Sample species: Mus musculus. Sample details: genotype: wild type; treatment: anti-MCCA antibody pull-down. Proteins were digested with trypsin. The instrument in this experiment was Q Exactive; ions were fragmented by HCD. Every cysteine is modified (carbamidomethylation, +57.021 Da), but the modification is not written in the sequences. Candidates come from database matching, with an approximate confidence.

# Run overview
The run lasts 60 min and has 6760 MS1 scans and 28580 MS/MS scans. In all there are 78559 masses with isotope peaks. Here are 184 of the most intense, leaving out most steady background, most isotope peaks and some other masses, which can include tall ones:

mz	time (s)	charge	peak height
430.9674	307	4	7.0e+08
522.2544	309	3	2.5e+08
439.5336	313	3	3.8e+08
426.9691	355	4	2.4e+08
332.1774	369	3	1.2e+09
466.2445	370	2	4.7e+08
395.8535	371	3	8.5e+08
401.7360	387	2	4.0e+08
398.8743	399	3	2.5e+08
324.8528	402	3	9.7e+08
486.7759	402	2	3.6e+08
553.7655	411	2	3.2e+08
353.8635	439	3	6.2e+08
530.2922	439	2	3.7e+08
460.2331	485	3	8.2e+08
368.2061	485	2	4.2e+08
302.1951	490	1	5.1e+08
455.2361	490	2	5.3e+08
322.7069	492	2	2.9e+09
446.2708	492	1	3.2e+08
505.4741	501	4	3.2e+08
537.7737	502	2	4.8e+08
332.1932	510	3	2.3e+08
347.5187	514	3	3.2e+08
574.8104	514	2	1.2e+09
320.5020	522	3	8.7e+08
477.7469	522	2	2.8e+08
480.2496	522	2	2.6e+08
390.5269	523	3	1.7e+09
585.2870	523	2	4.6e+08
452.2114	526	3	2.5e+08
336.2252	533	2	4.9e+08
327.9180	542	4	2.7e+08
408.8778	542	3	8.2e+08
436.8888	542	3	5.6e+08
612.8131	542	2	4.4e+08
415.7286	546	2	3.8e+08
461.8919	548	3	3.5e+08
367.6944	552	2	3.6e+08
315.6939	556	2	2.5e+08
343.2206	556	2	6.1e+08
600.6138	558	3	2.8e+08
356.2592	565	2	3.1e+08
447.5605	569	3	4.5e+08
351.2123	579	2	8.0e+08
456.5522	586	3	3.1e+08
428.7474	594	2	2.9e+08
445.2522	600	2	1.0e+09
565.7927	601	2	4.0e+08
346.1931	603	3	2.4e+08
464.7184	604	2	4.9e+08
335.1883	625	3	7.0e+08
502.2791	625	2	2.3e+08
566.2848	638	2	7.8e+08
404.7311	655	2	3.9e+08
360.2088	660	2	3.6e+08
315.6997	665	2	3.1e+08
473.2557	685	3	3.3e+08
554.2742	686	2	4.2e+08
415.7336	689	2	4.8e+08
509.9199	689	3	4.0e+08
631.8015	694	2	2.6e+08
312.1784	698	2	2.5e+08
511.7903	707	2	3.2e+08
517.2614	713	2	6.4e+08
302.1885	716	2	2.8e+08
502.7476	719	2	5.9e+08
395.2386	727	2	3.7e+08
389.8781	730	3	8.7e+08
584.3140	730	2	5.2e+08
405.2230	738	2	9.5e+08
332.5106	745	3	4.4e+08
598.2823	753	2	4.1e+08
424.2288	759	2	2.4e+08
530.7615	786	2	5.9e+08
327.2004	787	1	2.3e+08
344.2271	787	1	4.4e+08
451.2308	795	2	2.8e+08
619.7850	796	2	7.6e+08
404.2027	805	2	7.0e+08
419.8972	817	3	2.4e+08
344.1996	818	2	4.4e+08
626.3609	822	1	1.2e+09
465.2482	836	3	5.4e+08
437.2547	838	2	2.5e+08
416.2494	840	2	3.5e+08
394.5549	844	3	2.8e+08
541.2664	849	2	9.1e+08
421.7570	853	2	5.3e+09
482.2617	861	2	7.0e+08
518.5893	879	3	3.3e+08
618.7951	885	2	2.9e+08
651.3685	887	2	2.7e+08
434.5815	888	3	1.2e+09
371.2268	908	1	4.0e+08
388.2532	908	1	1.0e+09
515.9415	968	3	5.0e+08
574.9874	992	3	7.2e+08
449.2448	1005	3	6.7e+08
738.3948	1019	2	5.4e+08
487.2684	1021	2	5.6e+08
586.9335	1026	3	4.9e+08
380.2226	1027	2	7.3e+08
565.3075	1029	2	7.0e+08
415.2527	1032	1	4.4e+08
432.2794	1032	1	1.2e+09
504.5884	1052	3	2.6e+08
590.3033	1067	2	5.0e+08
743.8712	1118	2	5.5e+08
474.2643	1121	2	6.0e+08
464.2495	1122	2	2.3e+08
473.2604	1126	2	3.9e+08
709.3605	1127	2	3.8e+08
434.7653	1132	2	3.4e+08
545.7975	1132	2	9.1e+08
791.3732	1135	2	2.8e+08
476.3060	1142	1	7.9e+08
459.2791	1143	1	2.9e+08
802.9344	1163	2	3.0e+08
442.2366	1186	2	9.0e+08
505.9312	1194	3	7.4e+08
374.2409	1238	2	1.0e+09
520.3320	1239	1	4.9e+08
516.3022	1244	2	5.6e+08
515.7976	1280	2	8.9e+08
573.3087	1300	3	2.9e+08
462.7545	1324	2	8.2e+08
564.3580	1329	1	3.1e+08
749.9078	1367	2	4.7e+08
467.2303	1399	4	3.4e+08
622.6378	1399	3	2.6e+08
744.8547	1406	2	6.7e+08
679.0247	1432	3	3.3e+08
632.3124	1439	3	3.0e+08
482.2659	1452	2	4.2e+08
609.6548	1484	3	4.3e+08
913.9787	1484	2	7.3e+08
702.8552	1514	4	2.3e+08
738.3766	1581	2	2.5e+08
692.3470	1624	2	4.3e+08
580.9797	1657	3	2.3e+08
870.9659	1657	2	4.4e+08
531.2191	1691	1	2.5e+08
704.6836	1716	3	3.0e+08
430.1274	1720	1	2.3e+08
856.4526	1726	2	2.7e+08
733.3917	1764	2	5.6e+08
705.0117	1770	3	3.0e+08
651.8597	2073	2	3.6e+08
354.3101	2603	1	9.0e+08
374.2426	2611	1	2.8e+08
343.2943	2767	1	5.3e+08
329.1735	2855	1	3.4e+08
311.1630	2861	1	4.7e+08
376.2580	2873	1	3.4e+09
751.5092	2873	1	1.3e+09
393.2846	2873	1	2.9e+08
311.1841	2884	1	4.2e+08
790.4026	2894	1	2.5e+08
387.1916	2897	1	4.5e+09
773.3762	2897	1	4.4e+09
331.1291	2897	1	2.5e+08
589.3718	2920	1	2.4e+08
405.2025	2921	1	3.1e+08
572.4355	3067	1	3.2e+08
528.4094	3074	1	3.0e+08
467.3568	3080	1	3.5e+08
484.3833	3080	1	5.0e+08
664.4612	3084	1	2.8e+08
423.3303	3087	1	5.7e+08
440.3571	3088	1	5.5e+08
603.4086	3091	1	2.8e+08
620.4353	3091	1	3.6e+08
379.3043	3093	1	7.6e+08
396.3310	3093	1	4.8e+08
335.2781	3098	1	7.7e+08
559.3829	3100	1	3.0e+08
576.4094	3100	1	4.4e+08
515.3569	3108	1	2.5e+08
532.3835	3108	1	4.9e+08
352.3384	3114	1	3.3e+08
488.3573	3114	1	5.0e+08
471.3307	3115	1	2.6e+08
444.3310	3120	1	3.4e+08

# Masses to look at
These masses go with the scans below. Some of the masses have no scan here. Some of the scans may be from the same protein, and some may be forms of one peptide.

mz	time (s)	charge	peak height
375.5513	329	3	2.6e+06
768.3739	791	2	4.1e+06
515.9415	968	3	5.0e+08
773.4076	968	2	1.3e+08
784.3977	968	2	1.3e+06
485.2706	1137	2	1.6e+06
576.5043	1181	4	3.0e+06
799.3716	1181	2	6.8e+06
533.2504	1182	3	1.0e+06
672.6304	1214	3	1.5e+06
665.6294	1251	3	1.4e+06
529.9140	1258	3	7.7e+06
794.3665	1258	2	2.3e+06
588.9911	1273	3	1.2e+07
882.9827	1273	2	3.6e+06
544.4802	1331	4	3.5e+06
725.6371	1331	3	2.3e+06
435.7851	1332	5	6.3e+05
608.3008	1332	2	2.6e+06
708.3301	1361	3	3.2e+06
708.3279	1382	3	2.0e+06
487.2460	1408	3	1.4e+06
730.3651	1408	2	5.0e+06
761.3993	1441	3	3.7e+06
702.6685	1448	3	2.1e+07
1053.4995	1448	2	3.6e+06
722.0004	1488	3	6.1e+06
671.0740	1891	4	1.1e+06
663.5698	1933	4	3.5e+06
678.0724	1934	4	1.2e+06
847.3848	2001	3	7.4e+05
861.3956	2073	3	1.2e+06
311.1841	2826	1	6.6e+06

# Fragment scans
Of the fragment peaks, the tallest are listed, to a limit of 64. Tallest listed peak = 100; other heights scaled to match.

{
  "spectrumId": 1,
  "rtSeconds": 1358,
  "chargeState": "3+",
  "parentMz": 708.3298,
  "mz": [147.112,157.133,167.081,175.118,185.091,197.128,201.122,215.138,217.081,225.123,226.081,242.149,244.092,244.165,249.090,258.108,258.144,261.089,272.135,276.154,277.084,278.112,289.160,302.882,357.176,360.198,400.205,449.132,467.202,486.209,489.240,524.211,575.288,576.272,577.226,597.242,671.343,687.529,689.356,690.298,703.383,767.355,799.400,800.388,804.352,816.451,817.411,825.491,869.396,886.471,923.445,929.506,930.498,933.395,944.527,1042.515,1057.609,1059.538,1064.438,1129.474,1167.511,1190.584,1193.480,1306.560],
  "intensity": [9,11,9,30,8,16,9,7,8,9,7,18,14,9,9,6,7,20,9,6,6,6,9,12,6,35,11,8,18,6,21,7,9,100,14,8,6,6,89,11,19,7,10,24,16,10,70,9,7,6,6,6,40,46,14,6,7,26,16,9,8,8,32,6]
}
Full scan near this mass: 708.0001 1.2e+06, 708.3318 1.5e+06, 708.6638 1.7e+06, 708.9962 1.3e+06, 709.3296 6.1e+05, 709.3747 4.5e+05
Top candidate: KM(ox)EGDLNEMEIQLSQ(deam)ANR [0.99]
From: Myosin-6 (Myh6, Q02566)
Marked peaks:
175.118: y1
201.122: int(LS)
217.081: int(SQ(deam))
226.081: int(NE-18)
242.149: int(IQ)
244.092: int(NE)
249.090: int(M(ox)E-28)
261.089: int(EM)
272.135: y2-17
277.084: int(M(ox)E)
289.160: y2
357.176: int(LNE)
360.198: y3
400.205: y7-18(2+)
449.132: int(M(ox)EGD)
467.202: b8(2+)
489.240: y4
524.211: b9-17(2+)
576.272: y5
577.226: b5
597.242: b10(2+)
671.343: y6-18
689.356: y6
799.400: y7-18
800.388: y7-17
804.352: b7
817.411: y7
869.396: b8-64
930.498: y8
933.395: b8
1042.515: y9-17
1059.538: y9
1064.438: b9
1129.474: b10-64
1190.584: y10
1193.480: b10
1306.560: b11

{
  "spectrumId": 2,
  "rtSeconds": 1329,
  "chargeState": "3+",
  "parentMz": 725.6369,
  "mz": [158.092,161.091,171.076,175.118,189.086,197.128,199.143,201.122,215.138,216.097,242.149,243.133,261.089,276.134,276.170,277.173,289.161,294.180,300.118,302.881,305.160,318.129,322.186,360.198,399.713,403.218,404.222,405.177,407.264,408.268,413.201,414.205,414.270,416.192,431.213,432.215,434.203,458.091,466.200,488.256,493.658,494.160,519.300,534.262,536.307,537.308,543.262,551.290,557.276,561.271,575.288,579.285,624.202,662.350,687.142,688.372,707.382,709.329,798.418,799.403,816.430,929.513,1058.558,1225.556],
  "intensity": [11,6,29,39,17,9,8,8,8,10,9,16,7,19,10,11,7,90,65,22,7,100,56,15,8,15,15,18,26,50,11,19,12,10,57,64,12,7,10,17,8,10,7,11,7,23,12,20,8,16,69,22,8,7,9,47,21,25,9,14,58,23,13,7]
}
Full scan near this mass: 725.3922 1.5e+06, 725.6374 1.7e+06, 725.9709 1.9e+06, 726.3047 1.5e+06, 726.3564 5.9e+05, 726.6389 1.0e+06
Compared with scan 1, the neutral mass is about 51.92 Da heavier. Shared peaks include scan 1's y1, y2 and y3.
Top candidate: KM(ox)EGDLNEMEIQLSQANR, carrying an iron(III) ion in place of three protons (+52.911 Da) at an undetermined site [0.85]
From: Myosin-6 (Myh6, Q02566)
Marked peaks:
158.092: y1-17
175.118: y1
276.134: b2
289.161: y2
360.198: y3
399.713: y7-18(2+)
405.177: b3
488.256: y4
493.658: b8(2+)
557.276: y5-18
575.288: y5
688.372: y6
798.418: y7-18
799.403: y7-17
816.430: y7
929.513: y8
1058.558: y9

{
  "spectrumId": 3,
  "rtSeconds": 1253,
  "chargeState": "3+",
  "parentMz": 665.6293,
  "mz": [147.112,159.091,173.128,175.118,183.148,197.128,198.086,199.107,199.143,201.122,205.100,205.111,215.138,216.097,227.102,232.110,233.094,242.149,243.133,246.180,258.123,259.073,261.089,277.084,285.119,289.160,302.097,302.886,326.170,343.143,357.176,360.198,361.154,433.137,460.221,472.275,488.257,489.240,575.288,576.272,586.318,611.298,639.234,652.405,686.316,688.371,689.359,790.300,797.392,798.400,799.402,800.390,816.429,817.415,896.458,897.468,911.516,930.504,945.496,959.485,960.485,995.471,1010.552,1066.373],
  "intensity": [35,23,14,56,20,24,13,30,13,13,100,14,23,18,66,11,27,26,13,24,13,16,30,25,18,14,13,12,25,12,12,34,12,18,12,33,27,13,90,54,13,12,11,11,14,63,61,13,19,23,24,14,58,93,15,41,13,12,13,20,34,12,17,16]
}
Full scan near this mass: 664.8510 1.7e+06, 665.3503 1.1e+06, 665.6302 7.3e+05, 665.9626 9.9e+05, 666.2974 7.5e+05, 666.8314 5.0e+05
Relative to scan 1, this peptide measures about 128.10 Da lighter. Recurring here: scan 1's y1, y2, y3, y4, y5, y6, y7 and y8.
Top candidate: MEGDLNEM(ox)EIQLSQ(deam)ANR [0.55]; MEGDLNEM(ox)EIQ(deam)LSQANR [0.25]; MEGDLN(deam)EM(ox)EIQLSQANR [0.15]
Localization is not certain.
From: Myosin-6 (Myh6, Q02566)
Marked peaks, taking the likeliest candidate:
175.118: y1
233.094: a2
261.089: b2
289.160: y2
302.097: int(EGD)
357.176: int(LNE)
360.198: y3
433.137: b4
489.240: y4
576.272: y5
689.359: y6
799.402: y7-18
800.390: y7-17
817.415: y7
930.504: y8

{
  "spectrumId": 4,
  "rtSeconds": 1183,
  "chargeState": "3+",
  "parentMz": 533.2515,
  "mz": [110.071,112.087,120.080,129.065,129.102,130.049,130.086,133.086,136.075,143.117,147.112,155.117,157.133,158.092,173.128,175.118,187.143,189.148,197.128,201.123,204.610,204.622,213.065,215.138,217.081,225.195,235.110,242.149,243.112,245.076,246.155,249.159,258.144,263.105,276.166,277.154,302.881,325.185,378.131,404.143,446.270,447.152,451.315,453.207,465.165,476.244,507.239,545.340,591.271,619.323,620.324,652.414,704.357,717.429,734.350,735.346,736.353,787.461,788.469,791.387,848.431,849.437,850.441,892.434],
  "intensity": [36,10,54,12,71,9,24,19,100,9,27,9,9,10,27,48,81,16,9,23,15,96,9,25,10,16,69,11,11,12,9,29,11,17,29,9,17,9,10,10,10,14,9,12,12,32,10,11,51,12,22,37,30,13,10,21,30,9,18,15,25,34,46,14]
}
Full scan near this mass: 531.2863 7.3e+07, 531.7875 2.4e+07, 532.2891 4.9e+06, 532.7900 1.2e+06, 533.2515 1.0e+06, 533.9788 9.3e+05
Top candidate: M(diox)VDSLQTSLDAETR [0.85]
From: Myosin-6 (Myh6, Q02566) (or a close relative)
Marked peaks:
112.087: immonium R-17
158.092: y1-17
175.118: y1
235.110: a2
263.105: b2
276.166: y2
378.131: b3
447.152: b4-18
465.165: b4
476.244: y4
591.271: y5
704.357: y6
791.387: y7
892.434: y8

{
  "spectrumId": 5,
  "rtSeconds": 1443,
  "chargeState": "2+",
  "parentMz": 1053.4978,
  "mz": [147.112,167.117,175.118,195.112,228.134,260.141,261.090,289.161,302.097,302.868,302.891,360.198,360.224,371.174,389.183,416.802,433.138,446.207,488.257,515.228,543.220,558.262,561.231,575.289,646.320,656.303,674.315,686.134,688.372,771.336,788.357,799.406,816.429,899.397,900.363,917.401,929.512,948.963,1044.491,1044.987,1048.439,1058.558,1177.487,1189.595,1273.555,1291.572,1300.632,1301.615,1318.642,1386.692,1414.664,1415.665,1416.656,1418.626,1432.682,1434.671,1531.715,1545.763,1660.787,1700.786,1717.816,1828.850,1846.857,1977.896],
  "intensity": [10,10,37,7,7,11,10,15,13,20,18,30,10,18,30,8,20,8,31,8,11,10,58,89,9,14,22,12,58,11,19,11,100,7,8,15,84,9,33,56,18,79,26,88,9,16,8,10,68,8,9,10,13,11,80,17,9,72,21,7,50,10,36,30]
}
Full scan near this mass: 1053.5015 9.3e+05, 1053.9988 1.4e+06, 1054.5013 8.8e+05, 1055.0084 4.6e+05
Relative to scan 1, the neutral mass is about 16.99 Da lighter. Recurring here: scan 1's y1, y2 and y3.
Top candidate: KMEGDLNEMEIQLSQANR [0.99]
From: Myosin-6 (Myh6, Q02566)
Marked peaks:
175.118: y1
228.134: int(LN)
260.141: b2
261.090: int(ME)
289.161: y2
302.097: int(EGD)
360.198: y3
371.174: b3-18
389.183: b3
433.138: int(MEGD)
446.207: b4
488.257: y4
543.220: b5-18
558.262: y5-17
561.231: b5
575.289: y5
646.320: a6
656.303: b6-18
674.315: b6
688.372: y6
771.336: b7-17
788.357: b7
799.406: y7-17
816.429: y7
899.397: b8-18
917.401: b8
929.512: y8
1044.491: prec-18(2+)
1044.987: prec-17(2+)
1048.439: b9
1058.558: y9
1177.487: b10
1189.595: y10
1300.632: y11-18
1301.615: y11-17
1318.642: y11
1414.664: y12-18
1415.665: y12-17
1416.656: y12-17 iso1
1418.626: b12
1432.682: y12
1531.715: b13
1545.763: y13
1660.787: y14
1700.786: y15-17
1717.816: y15
1828.850: y16-18
1846.857: y16
1977.896: y17

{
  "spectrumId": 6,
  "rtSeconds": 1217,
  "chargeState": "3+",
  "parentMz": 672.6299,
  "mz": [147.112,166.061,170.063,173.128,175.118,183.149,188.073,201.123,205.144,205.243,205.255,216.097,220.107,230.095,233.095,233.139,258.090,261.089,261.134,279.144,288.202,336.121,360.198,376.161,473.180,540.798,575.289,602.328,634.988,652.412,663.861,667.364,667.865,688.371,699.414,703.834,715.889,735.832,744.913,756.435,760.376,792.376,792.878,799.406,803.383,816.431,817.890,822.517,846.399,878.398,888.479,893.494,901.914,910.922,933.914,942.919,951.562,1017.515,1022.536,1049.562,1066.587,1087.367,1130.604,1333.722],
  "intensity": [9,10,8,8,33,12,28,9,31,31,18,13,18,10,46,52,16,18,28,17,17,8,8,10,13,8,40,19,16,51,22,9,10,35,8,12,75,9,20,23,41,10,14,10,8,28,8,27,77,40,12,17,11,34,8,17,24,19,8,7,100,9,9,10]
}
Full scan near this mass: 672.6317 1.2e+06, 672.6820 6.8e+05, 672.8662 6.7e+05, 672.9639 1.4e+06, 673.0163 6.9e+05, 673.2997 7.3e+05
Compared with scan 5, this peptide measures about 90.11 Da lighter. The peaks in common include scan 5's y1, y3, y5, y6 and y7. Shifted by that mass: scan 5's b10 to 1087.367 (b9 here).
Top candidate: MEGDLNEM(ox)EIQLSQANR, carrying a sodium ion in place of a proton (+21.982 Da) at an undetermined site [0.90]
From: Myosin-6 (Myh6, Q02566)
Marked peaks:
175.118: y1
233.095: a2
261.089: b2
279.144: y5-18(2+)
360.198: y3
575.289: y5
688.371: y6
703.834: y12-64(2+)
735.832: y12(2+)
760.376: y13-64(2+)
792.376: y13(2+)
792.878: y13(2+) iso1
799.406: y7-17
816.431: y7
846.399: y15-64(2+)
878.398: y15(2+)
910.922: y16-64(2+)
933.914: y16-18(2+)
942.919: y16(2+)
1087.367: b9

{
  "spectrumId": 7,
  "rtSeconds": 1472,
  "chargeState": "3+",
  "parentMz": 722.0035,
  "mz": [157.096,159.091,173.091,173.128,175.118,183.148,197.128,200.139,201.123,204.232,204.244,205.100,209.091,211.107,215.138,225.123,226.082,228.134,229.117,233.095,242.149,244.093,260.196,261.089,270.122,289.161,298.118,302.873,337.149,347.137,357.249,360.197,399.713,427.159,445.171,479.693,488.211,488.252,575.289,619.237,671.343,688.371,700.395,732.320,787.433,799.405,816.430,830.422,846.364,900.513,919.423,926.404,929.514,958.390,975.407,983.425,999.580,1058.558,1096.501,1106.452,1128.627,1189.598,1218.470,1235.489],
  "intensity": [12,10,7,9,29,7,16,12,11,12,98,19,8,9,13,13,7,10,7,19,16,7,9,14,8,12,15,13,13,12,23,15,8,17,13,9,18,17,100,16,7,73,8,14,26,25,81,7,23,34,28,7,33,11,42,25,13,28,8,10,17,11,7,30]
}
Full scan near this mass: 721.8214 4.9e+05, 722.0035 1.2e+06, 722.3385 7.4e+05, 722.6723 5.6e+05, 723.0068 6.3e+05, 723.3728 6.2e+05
Relative to scan 2, this peptide measures about 10.90 Da lighter. Shared peaks include scan 2's y2, y3, y4, y5, y6, y7, y8 and y9. Shifted by that mass, divided by the ion's charge: that scan's b8(2+) to 488.211.
Top candidate: (ac)-KM(ox)EGDLNEMEIQLSQANR [0.75]
From: Myosin-6 (Myh6, Q02566), if the peptide is right
Marked peaks:
173.128: int(LS-28)
175.118: y1
200.139: int(LN-28)
201.123: int(LS)
228.134: int(LN)
229.117: int(DL)
233.095: int(EM-28)
242.149: int(IQ)
244.093: b4-17(2+)
261.089: int(EM)
289.161: y2
360.197: y3
399.713: y7-18(2+)
479.693: b8-17(2+)
488.211: b8(2+)
488.252: y4
575.289: y5
619.237: b5
671.343: y6-17
688.371: y6
732.320: b6
799.405: y7-17
816.430: y7
846.364: b7
929.514: y8
975.407: b8
1058.558: y9
1106.452: b9
1189.598: y10
1218.470: b10-17
1235.489: b10

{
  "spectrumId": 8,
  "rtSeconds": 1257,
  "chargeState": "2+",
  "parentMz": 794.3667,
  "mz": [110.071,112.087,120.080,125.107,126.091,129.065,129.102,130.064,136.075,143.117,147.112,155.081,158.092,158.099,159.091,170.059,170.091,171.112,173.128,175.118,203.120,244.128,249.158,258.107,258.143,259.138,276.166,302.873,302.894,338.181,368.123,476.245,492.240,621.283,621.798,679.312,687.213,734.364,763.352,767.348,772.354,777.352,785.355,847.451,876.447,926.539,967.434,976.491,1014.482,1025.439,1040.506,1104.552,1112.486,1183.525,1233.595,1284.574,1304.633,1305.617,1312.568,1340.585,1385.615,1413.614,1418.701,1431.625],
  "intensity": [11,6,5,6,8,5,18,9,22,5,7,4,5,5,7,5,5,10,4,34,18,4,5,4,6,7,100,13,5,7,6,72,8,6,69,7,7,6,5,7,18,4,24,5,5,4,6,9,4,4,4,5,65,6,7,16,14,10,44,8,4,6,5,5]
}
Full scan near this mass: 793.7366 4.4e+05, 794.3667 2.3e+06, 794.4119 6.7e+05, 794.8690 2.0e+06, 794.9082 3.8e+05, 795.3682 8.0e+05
Top candidate: no reliable match

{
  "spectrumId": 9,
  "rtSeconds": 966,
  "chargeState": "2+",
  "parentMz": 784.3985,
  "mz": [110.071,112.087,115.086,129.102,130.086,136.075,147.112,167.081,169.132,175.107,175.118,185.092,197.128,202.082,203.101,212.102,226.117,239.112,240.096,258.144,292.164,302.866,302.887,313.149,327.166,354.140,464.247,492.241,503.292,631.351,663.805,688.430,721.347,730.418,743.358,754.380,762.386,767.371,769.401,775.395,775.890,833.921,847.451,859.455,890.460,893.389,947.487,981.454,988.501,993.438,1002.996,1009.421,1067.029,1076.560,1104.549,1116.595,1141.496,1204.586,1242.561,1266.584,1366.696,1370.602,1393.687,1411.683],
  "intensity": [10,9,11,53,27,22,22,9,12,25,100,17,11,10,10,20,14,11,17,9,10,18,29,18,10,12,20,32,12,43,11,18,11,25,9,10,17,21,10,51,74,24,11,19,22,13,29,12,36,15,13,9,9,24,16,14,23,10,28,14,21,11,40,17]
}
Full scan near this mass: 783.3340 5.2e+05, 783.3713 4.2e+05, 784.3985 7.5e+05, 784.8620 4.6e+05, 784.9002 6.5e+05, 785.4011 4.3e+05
Top candidate: KLAEQELIETSER and a sodium ion in place of a proton (+21.982 Da), position not fixed by the fragments [0.40]
From: Myosin-6 (Myh6, Q02566) (or a close relative), if the peptide is right
Marked peaks:
112.087: immonium R-17
175.118: y1
464.247: b4
492.241: y4
663.805: y11(2+)
721.347: b6
775.395: prec-18(2+)
775.890: prec-17(2+)
847.451: y7
1076.560: b9
1104.549: y9
1393.687: b12

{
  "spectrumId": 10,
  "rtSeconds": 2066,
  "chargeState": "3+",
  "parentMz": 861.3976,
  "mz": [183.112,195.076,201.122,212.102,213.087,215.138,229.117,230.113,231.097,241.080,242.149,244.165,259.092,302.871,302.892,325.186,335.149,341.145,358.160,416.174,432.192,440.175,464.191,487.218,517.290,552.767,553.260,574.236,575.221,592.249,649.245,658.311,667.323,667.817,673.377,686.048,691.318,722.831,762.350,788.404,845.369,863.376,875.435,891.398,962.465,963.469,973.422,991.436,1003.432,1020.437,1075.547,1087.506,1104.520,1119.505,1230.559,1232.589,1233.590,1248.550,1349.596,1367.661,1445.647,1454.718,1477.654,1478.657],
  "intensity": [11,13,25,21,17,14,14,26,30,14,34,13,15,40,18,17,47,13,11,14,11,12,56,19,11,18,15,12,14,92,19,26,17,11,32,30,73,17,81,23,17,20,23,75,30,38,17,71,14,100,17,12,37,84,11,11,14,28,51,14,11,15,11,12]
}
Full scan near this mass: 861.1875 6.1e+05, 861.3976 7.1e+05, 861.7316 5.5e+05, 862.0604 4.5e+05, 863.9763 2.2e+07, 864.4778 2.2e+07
Top candidate: (carb)-KM(ox)ESDLTQLQTEVEEAVQECR [0.55]; K(carb)M(ox)ESDLTQLQTEVEEAVQECR [0.25]
Localization is not certain.
From: Myosin-6 (Myh6, Q02566), if the peptide is right
Marked peaks, taking the likeliest candidate:
201.122: int(DL-28)
212.102: int(TQ-18)
213.087: int(TE-18)
215.138: int(LT)
229.117: int(DL)
230.113: int(TQ)
231.097: int(TE)
241.080: int(EE-18)
242.149: int(QL)
259.092: int(EE)
335.149: y2
358.160: int(EVE)
464.191: y3
553.260: b9(2+)
574.236: y4-18
575.221: y4-17
592.249: y4
667.817: b11(2+)
691.318: y5
762.350: y6
891.398: y7
1020.437: y8
1087.506: b9-18
1119.505: y9
1248.550: y10
1349.596: y11
1445.647: b12-18
1477.654: y12
1478.657: y12 iso1

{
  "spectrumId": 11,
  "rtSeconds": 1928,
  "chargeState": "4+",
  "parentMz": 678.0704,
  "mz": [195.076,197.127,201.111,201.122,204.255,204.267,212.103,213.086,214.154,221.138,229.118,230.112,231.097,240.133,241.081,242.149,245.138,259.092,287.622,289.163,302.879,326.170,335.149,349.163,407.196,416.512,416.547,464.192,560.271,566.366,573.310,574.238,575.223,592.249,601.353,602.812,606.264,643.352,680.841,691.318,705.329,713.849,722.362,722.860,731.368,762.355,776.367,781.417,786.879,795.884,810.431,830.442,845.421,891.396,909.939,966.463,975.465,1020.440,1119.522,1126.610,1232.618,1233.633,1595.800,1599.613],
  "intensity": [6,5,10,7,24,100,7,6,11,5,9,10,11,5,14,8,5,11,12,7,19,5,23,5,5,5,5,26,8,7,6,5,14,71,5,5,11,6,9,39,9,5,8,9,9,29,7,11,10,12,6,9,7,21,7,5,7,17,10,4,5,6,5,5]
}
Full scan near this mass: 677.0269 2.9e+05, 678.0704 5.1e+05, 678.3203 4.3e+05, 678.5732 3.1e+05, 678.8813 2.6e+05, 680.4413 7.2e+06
Top candidate: (ac)-KKM(ox)ESDLTQLQTEVEEAVQECR [0.55]
From: Myosin-6 (Myh6, Q02566), if the peptide is right
Marked peaks:
201.122: int(DL-28)
212.103: int(TQ-18)
213.086: int(TE-18)
214.154: int(QL-28)
229.118: int(DL)
230.112: int(TQ)
231.097: int(TE)
241.081: int(EE-18)
242.149: int(QL)
259.092: int(EE)
287.622: y4-18(2+)
335.149: y2
464.192: y3
560.271: b9(2+)
574.238: y4-18
575.223: y4-17
592.249: y4
680.841: b11(2+)
691.318: y5
722.362: b12-18(2+)
722.860: b12-18(2+) iso1
731.368: b12(2+)
762.355: y6
786.879: b13-18(2+)
795.884: b13(2+)
845.421: b14(2+)
891.396: y7
909.939: b15(2+)
1020.440: y8
1119.522: b9
1232.618: b10

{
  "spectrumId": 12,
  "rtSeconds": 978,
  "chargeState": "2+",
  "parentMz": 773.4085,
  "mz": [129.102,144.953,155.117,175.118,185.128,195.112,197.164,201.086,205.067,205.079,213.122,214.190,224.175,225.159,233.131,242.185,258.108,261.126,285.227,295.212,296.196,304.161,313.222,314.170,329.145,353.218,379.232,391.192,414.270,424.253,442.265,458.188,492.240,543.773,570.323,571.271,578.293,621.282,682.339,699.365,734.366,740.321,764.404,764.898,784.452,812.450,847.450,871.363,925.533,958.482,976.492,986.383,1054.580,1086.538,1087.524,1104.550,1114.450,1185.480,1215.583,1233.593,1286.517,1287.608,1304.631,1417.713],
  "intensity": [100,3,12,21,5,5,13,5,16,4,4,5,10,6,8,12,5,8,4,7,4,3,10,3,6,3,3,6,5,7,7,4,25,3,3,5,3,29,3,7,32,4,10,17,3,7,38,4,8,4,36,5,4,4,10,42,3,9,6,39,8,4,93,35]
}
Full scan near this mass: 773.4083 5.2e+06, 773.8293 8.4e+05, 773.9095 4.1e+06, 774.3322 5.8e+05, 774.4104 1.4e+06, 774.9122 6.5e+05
Top candidate: KLAEQELIETSER [0.99]
From: Myosin-6 (Myh6, Q02566) (or a close relative)
Marked peaks:
175.118: y1
185.128: int(LA)
201.086: int(AE)
214.190: a2
224.175: b2-18
225.159: b2-17
242.185: b2
258.108: int(EQ)
285.227: a3
295.212: b3-18
296.196: b3-17
304.161: y2
313.222: b3
314.170: int(LAE)
329.145: int(AEQ)
391.192: y3
414.270: a4
424.253: b4-18
442.265: b4
458.188: int(AEQE)
492.240: y4
543.773: y9-18(2+)
570.323: b5
621.282: y5
682.339: b6-17
699.365: b6
734.366: y6
764.404: prec-18(2+)
764.898: prec-17(2+)
784.452: a7
812.450: b7
847.450: y7
925.533: b8
958.482: y8-18
976.492: y8
1054.580: b9
1086.538: y9-18
1087.524: y9-17
1104.550: y9
1215.583: y10-18
1233.593: y10
1287.608: y11-17
1304.631: y11
1417.713: y12

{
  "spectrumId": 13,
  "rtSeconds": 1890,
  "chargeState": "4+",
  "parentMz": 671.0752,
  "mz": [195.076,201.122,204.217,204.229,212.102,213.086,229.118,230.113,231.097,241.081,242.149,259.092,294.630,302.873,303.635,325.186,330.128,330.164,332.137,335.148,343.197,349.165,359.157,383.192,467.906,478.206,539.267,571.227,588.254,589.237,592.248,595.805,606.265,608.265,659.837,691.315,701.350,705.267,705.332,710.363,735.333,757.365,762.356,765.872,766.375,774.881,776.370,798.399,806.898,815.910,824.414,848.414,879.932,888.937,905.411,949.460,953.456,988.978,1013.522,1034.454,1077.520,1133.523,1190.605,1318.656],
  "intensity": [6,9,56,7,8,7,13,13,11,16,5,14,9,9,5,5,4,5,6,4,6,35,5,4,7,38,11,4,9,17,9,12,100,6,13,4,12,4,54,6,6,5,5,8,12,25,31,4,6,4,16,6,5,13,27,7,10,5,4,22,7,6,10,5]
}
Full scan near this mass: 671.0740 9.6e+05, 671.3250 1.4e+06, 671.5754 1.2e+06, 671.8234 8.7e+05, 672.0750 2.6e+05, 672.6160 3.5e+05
Top candidate: KKM(ox)ESDLTQLQTEVEEAVQECR(me) [0.75]; KKM(ox)ESDLTQLQTEVEEAVQE(me)CR [0.15]
Localization is not certain.
From: Myosin-6 (Myh6, Q02566)
Marked peaks, taking the likeliest candidate:
201.122: int(DL-28)
212.102: int(TQ-18)
213.086: int(TE-18)
229.118: int(DL)
230.113: int(TQ)
231.097: int(TE)
241.081: int(EE-18)
242.149: int(QL)
259.092: int(EE)
294.630: y4-18(2+)
303.635: y4(2+)
325.186: int(LTQ-18)
330.128: int(EEA)
330.164: int(DLT)
332.137: y2-17
343.197: int(LTQ)
349.165: y2
359.157: int(QTE)
478.206: y3
539.267: b9(2+)
588.254: y4-18
589.237: y4-17
595.805: b10(2+)
606.265: y4
659.837: b11(2+)
701.350: b12-18(2+)
705.332: y5
710.363: b12(2+)
735.333: b6
765.872: b13-18(2+)
766.375: b13-18(2+) iso1
774.881: b13(2+)
776.370: y6
824.414: b14(2+)
848.414: b7
879.932: b15-18(2+)
888.937: b15(2+)
905.411: y7
949.460: b8
953.456: b16(2+)
988.978: b17(2+)
1013.522: b9-64
1034.454: y8
1077.520: b9
1133.523: y9
1190.605: b10
1318.656: b11

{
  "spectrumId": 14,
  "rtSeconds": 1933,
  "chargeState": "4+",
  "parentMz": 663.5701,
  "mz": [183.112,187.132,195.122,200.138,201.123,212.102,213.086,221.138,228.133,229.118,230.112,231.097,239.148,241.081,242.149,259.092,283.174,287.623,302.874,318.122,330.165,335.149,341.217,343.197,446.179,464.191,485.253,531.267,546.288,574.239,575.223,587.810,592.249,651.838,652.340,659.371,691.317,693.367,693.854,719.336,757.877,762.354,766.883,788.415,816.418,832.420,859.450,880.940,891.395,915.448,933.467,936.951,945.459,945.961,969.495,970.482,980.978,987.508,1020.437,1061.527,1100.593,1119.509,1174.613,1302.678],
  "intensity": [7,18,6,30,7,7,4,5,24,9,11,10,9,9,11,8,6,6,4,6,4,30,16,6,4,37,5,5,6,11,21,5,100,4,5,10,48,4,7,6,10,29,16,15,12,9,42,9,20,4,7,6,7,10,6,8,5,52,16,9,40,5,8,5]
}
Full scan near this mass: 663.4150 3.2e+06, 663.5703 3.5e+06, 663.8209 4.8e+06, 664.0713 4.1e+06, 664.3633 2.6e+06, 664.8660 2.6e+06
Top candidate: KKMESDLTQLQTEVEEAVQECR [0.99]
From: Myosin-6 (Myh6, Q02566)
Marked peaks:
200.138: int(VQ-28)
201.123: int(DL-28)
212.102: int(TQ-18)
213.086: int(TE-18)
228.133: int(VQ)
229.118: int(DL)
230.112: int(TQ)
231.097: int(TE)
241.081: int(EE-18)
242.149: int(QL)
259.092: int(EE)
287.623: y4-18(2+)
318.122: y2-17
330.165: int(DLT)
335.149: y2
343.197: int(LTQ)
446.179: y3-18
464.191: y3
531.267: b9(2+)
574.239: y4-18
575.223: y4-17
587.810: b10(2+)
592.249: y4
651.838: b11(2+)
652.340: b11(2+) iso1
691.317: y5
693.854: b12-17(2+)
719.336: b6
757.877: b13-18(2+)
762.354: y6
766.883: b13(2+)
816.418: b14(2+)
832.420: b7
880.940: b15(2+)
891.395: y7
933.467: b8
936.951: b16-17(2+)
945.459: b16(2+)
945.961: b16(2+) iso1
980.978: b17(2+)
1020.437: y8
1061.527: b9
1119.509: y9
1174.613: b10
1302.678: b11

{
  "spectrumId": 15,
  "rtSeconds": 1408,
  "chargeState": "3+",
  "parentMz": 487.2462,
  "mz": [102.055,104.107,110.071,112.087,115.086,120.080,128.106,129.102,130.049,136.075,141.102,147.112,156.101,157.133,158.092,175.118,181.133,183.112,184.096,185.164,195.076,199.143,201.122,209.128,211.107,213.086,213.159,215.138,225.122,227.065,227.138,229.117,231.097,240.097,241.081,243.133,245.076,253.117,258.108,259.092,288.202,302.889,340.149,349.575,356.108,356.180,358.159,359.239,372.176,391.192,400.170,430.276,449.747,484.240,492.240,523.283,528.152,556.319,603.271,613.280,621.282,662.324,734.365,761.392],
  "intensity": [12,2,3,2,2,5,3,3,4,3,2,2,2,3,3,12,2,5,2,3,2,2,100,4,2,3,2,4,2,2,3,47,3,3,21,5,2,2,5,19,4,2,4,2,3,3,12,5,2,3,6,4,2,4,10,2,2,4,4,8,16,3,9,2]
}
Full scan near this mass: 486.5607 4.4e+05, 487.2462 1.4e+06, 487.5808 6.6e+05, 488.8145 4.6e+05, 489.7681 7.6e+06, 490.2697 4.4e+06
Against scan 12, this peptide measures about 86.09 Da lighter. Recurring here: that scan's y1, y3, y4, y5 and y6. Shifted by that mass: scan 12's b2 to 156.101 (b1 here), b3 to 227.138 (b2 here), b4 to 356.180 (b3 here), b5 to 484.240 (b4 here), b6 to 613.280 (b5 here).
Top candidate: (ac)-LAEQELIETSER [0.90]
From: Myosin-6 (Myh6, Q02566) (or a close relative)
Marked peaks:
102.055: immonium E
112.087: immonium R-17
128.106: a1
156.101: b1
158.092: y1-17
175.118: y1
199.143: a2
209.128: b2-18
227.138: b2
356.180: b3
391.192: y3
484.240: b4
492.240: y4
603.271: y5-18
613.280: b5
621.282: y5
734.365: y6

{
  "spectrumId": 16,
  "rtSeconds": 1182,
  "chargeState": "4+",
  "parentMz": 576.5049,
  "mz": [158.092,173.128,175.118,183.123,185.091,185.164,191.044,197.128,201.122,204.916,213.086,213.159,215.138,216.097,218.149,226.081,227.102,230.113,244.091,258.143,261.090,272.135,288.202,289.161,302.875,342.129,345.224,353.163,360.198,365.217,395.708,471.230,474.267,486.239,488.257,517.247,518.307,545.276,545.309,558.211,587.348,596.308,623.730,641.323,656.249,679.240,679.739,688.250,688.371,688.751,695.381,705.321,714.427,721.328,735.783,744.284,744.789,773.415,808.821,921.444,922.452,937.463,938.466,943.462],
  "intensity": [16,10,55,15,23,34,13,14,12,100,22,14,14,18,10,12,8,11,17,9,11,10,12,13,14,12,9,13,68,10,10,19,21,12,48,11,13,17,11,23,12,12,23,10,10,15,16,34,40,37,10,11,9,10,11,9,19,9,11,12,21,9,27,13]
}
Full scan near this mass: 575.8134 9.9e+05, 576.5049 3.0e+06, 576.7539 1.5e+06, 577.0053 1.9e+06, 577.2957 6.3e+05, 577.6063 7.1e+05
Top candidate: KKM(ox)EGDLNEMEIQLSQANR and an iron(III) ion in place of three protons (+52.911 Da), position not fixed by the fragments [0.40]
From: Myosin-6 (Myh6, Q02566), if the peptide is right
Marked peaks:
158.092: y1-17
175.118: y1
272.135: y2-17
289.161: y2
353.163: b6(2+)
360.198: y3
471.230: y4-17
488.257: y4
641.323: b6-64
688.371: y6
705.321: b6
744.284: b12(2+)

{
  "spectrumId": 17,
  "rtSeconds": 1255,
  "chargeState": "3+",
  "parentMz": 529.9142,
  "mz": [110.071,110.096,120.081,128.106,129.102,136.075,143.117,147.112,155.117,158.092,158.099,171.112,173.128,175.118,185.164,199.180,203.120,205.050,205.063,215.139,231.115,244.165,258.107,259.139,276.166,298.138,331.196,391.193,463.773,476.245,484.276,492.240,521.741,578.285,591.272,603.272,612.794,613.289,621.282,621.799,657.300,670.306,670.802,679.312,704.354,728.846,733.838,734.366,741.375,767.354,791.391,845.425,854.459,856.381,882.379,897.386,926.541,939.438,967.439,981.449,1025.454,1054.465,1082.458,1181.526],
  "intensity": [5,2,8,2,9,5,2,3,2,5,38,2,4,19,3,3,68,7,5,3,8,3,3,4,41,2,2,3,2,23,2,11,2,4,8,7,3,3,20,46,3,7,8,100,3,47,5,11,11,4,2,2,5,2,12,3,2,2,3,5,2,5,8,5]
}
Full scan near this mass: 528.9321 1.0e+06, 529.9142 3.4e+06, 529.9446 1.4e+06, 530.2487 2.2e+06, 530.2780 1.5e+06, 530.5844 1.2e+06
Top candidate: no confident match

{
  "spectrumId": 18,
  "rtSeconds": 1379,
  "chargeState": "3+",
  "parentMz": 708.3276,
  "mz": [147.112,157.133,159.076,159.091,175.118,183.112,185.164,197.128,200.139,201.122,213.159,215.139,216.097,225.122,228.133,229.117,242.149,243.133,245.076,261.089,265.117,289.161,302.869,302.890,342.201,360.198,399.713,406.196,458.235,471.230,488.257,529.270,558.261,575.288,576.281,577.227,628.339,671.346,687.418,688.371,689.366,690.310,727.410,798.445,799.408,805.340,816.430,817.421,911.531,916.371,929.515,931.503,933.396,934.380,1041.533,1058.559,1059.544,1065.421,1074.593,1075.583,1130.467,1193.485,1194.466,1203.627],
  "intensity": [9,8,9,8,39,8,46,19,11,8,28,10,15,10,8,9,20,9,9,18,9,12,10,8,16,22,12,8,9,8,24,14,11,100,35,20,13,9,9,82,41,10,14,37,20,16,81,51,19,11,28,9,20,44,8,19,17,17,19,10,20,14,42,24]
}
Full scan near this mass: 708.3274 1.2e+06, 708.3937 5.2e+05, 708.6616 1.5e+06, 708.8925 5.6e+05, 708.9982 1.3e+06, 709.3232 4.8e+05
The same precursor as scan 1 and at about the same time. A modification may sit on another residue here, which would move the fragments between the two sites. Recurring here: scan 1's b5, y1, y2 and y3.
Top candidate: KM(ox)EGDLN(deam)EMEIQLSQANR [0.99]
From: Myosin-6 (Myh6, Q02566)
Marked peaks:
175.118: y1
183.112: int(LS-18)
201.122: int(LS)
215.139: int(EI-28)
216.097: int(SQ)
225.122: int(EI-18)
229.117: int(DL)
242.149: int(IQ)
243.133: int(EI)
245.076: int(N(deam)E)
261.089: int(EM)
289.161: y2
360.198: y3
399.713: y7-18(2+)
471.230: y4-17
488.257: y4
558.261: y5-17
575.288: y5
577.227: b5
671.346: y6-17
688.371: y6
690.310: b6
799.408: y7-17
805.340: b7
816.430: y7
916.371: b8-18
929.515: y8
934.380: b8
1041.533: y9-17
1058.559: y9
1065.421: b9
1130.467: b10-64
1194.466: b10

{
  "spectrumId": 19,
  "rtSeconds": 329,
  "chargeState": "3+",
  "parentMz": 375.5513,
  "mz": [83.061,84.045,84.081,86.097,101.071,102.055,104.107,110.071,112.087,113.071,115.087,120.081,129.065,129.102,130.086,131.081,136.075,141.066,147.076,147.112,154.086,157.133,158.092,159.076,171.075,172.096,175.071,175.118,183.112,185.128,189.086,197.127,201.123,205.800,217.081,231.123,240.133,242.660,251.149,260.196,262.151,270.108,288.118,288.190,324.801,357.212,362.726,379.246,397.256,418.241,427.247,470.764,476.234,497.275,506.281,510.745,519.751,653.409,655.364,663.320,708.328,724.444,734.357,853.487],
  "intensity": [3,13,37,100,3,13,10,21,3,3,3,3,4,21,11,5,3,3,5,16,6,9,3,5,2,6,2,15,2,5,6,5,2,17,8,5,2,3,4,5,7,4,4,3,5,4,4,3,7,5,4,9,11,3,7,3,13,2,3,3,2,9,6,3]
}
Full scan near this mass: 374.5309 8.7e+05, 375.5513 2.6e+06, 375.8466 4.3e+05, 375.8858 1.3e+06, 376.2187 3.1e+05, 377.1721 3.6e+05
Top candidate: IASEAQKHLK [0.99]
From: Myosin-6 (Myh6, Q02566)
Marked peaks:
84.045: immonium E-18
84.081: immonium K-17
86.097: immonium L/I
101.071: immonium Q
102.055: immonium E
110.071: immonium H
129.102: y1-18
130.086: y1-17
131.081: int(AS-28)
141.066: int(AS-18)
147.112: y1
157.133: a2
159.076: int(AS)
185.128: b2
189.086: int(SE-28)
217.081: int(SE)
251.149: int(HL)
260.196: y2
270.108: int(ASE-18)
288.118: int(ASE)
362.726: y6(2+)
379.246: y3-18
397.256: y3
418.241: y7-18(2+)
427.247: y7(2+)
470.764: y8(2+)
497.275: y9-18(2+)
506.281: y9(2+)
653.409: y5
724.444: y6
853.487: y7

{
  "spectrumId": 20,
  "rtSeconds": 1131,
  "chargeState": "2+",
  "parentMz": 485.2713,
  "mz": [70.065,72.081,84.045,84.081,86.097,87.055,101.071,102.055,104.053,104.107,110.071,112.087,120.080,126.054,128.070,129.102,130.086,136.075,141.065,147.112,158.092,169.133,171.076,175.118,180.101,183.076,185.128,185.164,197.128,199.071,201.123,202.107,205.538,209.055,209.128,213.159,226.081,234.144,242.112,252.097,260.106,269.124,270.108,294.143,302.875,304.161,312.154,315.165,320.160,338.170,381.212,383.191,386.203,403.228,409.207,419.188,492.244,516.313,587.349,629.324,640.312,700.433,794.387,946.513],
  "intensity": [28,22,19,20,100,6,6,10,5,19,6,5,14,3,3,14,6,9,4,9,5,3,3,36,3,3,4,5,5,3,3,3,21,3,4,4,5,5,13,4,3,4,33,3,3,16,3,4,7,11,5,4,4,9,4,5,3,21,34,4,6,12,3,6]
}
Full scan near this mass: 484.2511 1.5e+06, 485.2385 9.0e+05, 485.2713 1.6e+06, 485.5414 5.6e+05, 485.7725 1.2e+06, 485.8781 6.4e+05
Top candidate: (+26)-ENIAIVER [0.90]
From: Myosin-6 (Myh6, Q02566) (or a close relative)
Marked peaks:
72.081: immonium V
84.045: immonium E-18
86.097: immonium L/I
87.055: immonium N
102.055: immonium E
112.087: immonium R-17
128.070: a1
158.092: y1-17
175.118: y1
185.128: int(IA)
185.164: int(IV-28)
213.159: int(IV)
242.112: a2
252.097: b2-18
270.108: b2
304.161: y2
383.191: b3
386.203: y3-17
403.228: y3
516.313: y4
587.349: y5
700.433: y6

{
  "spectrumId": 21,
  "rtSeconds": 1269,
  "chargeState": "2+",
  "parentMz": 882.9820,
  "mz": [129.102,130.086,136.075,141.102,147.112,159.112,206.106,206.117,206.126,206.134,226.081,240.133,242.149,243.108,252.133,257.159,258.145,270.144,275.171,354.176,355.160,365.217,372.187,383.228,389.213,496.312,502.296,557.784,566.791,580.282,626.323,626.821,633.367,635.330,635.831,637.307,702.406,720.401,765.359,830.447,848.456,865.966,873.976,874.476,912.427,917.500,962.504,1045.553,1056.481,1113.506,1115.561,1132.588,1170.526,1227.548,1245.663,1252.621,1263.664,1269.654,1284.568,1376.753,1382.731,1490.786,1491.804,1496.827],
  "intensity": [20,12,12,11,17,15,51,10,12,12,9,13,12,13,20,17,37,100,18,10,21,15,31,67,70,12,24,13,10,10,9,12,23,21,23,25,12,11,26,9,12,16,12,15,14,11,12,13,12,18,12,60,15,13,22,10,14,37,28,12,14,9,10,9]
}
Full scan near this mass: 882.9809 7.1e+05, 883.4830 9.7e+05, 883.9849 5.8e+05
Top candidate: (ac)-VQLLHSQNTSLINQK [0.85]
From: Myosin-6 (Myh6, Q02566) (or a close relative)
Marked peaks:
129.102: y1-18
130.086: y1-17
147.112: y1
242.149: a2
243.108: int(QN)
252.133: b2-18
257.159: y2-18
258.145: y2-17
270.144: b2
275.171: y2
365.217: b3-18
372.187: y3-17
383.228: b3
389.213: y3
496.312: b4
502.296: y4
626.323: y11-18(2+)
626.821: y11-17(2+)
633.367: b5
635.330: y11(2+)
635.831: y11(2+) iso1
702.406: y6
720.401: b6
830.447: b7-18
848.456: b7
873.976: prec-18(2+)
874.476: prec-17(2+)
917.500: y8
962.504: b8
1045.553: y9
1115.561: y10-17
1132.588: y10
1245.663: b11-18
1252.621: y11-17
1263.664: b11
1269.654: y11
1376.753: b12
1382.731: y12
1490.786: b13

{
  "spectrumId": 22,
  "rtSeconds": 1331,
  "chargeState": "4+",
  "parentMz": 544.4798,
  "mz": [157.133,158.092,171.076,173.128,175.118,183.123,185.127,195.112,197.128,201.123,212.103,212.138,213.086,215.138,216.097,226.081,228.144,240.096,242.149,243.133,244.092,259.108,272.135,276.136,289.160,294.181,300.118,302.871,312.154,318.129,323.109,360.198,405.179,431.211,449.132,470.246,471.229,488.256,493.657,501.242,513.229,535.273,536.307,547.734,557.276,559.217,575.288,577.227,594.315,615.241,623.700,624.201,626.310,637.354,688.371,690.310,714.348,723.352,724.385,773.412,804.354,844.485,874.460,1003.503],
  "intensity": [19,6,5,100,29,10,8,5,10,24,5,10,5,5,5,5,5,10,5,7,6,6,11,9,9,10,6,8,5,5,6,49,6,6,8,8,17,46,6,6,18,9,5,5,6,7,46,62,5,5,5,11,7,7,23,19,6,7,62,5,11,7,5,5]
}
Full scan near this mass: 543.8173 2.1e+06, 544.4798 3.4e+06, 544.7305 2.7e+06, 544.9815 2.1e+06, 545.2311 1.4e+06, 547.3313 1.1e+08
Same neutral mass as scan 2, in a different charge state and at about the same time. A modification may sit on another residue here, which would move the fragments between the two sites. The peaks in common include scan 2's b3, b8(2+), y1, y2, y3, y4, y5 and y6.
Top candidate: KM(ox)EGDLNEMEIQLSQANR + an iron(III) ion in place of three protons (+52.911 Da) (site open) [0.90]
From: Myosin-6 (Myh6, Q02566)
Marked peaks:
158.092: y1-17
173.128: int(LS-28)
175.118: y1
201.123: int(LS)
212.138: b2-64
215.138: int(EI-28)
216.097: int(SQ)
242.149: int(IQ)
243.133: int(EI)
259.108: b2-17
272.135: y2-17
276.136: b2
289.160: y2
360.198: y3
405.179: b3
449.132: int(M(ox)EGD)
470.246: y4-18
471.229: y4-17
488.256: y4
493.657: b8(2+)
513.229: b5-64
557.276: y5-18
559.217: b5-18
575.288: y5
577.227: b5
623.700: b10(2+)
626.310: b6-64
688.371: y6
690.310: b6
804.354: b7

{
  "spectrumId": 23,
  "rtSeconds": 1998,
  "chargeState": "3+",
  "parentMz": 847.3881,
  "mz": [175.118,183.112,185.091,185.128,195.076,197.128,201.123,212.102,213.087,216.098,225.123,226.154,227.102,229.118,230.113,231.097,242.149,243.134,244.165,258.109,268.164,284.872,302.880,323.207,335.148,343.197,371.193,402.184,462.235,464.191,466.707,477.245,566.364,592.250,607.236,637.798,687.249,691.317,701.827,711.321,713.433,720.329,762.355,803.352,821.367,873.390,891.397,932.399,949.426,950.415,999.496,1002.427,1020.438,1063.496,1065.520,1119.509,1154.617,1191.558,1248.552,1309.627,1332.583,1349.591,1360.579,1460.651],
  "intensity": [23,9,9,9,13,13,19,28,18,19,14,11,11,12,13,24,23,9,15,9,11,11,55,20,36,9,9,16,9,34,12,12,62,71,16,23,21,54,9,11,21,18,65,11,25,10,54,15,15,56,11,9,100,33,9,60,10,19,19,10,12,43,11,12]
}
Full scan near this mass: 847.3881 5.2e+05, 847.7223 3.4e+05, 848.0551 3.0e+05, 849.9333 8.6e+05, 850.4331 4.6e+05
Compared with scan 14, the neutral mass is about 111.11 Da lighter. Shared peaks include that scan's y2, y3, y4, y5, y6, y7, y8 and y9. Moved by the same mass, divided by the ion's charge: scan 14's b9 to 950.415 (b8 here), b10 to 1063.496 (b9 here), b11 to 1191.558 (b10 here), b13(2+) to 711.321 (b12(2+) here).
Top candidate: KM(ox)ESDLTQ(deam)LQTEVEEAVQECR [0.98]
From: Myosin-6 (Myh6, Q02566)
Marked peaks:
175.118: y1
201.123: int(DL-28)
212.102: int(QT-18)
213.087: int(TQ(deam)-18)
229.118: int(DL)
230.113: int(QT)
231.097: int(TQ(deam))
242.149: int(LQ)
243.134: int(Q(deam)L)
258.109: int(QE)
335.148: y2
343.197: int(LQT)
371.193: int(Q(deam)LQ)
402.184: b7-18(2+)
464.191: y3
466.707: b8-18(2+)
592.250: y4
607.236: b5
637.798: b11-18(2+)
691.317: y5
711.321: b12(2+)
720.329: b6
762.355: y6
803.352: b7-18
821.367: b7
873.390: y7-18
891.397: y7
932.399: b8-18
950.415: b8
999.496: b9-64
1002.427: y8-18
1020.438: y8
1063.496: b9
1119.509: y9
1191.558: b10
1248.552: y10
1332.583: y11-17
1349.591: y11

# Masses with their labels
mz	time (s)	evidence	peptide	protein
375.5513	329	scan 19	IASEAQKHLK	Myh6
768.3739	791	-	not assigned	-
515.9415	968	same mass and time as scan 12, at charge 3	KLAEQELIETSER	Myh6 (or a close relative)
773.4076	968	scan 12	KLAEQELIETSER	Myh6 (or a close relative)
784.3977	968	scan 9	KLAEQELIETSER + a sodium ion in place of a proton (+21.982 Da) (site open) (only a guess)	Myh6 (or a close relative), if the peptide is right
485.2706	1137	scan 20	(+26)-ENIAIVER	Myh6 (or a close relative)
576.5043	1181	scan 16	KKM(ox)EGDLNEMEIQLSQANR plus an iron(III) ion in place of three protons (+52.911 Da), site not determined (only a guess)	Myh6, if the peptide is right
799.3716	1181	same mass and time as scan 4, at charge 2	M(diox)VDSLQTSLDAETR	Myh6 (or a close relative)
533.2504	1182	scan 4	M(diox)VDSLQTSLDAETR	Myh6 (or a close relative)
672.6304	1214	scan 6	MEGDLNEM(ox)EIQLSQANR and a sodium ion in place of a proton (+21.982 Da), position not fixed by the fragments	Myh6
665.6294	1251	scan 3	MEGDLNEM(ox)EIQLSQ(deam)ANR (site uncertain)	Myh6
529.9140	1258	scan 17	not assigned	-
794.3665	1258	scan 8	not assigned	-
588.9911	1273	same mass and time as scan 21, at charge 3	(ac)-VQLLHSQNTSLINQK	Myh6 (or a close relative)
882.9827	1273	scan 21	(ac)-VQLLHSQNTSLINQK	Myh6 (or a close relative)
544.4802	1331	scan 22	KM(ox)EGDLNEMEIQLSQANR + an iron(III) ion in place of three protons (+52.911 Da) (site open)	Myh6
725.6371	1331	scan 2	KM(ox)EGDLNEMEIQLSQANR plus an iron(III) ion in place of three protons (+52.911 Da), site not determined	Myh6
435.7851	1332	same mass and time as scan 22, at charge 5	KM(ox)EGDLNEMEIQLSQANR and an iron(III) ion in place of three protons (+52.911 Da), position not fixed by the fragments	Myh6
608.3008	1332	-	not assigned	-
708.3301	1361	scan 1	KM(ox)EGDLNEMEIQLSQ(deam)ANR	Myh6
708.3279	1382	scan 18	KM(ox)EGDLN(deam)EMEIQLSQANR	Myh6
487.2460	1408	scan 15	(ac)-LAEQELIETSER	Myh6 (or a close relative)
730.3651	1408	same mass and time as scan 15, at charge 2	(ac)-LAEQELIETSER	Myh6 (or a close relative)
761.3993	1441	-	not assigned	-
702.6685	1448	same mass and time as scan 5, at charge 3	KMEGDLNEMEIQLSQANR	Myh6
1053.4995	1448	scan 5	KMEGDLNEMEIQLSQANR	Myh6
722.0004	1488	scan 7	(ac)-KM(ox)EGDLNEMEIQLSQANR (uncertain)	Myh6, if the peptide is right
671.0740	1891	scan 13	KKM(ox)ESDLTQLQTEVEEAVQECR(me) (site uncertain)	Myh6
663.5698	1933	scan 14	KKMESDLTQLQTEVEEAVQECR	Myh6
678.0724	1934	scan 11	(ac)-KKM(ox)ESDLTQLQTEVEEAVQECR (uncertain)	Myh6, if the peptide is right
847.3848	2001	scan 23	KM(ox)ESDLTQ(deam)LQTEVEEAVQECR	Myh6
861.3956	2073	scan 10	(carb)-KM(ox)ESDLTQLQTEVEEAVQECR (uncertain)	Myh6, if the peptide is right
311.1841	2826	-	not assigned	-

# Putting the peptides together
- Scans 1, 2, 3, 4, 5, 6, 12, 13, 14, 15, 18, 19, 20, 21, 22 and 23: 10 peptides of Myosin-6 (Myh6, Q02566). These scans cover residues 1595-1608, 1619-1646, 1671-1678 and 1702-1751 of its 1938 residues. 5 of the peptides could also come from a close relative. Scans 7, 9, 10, 11 and 16 may belong here too.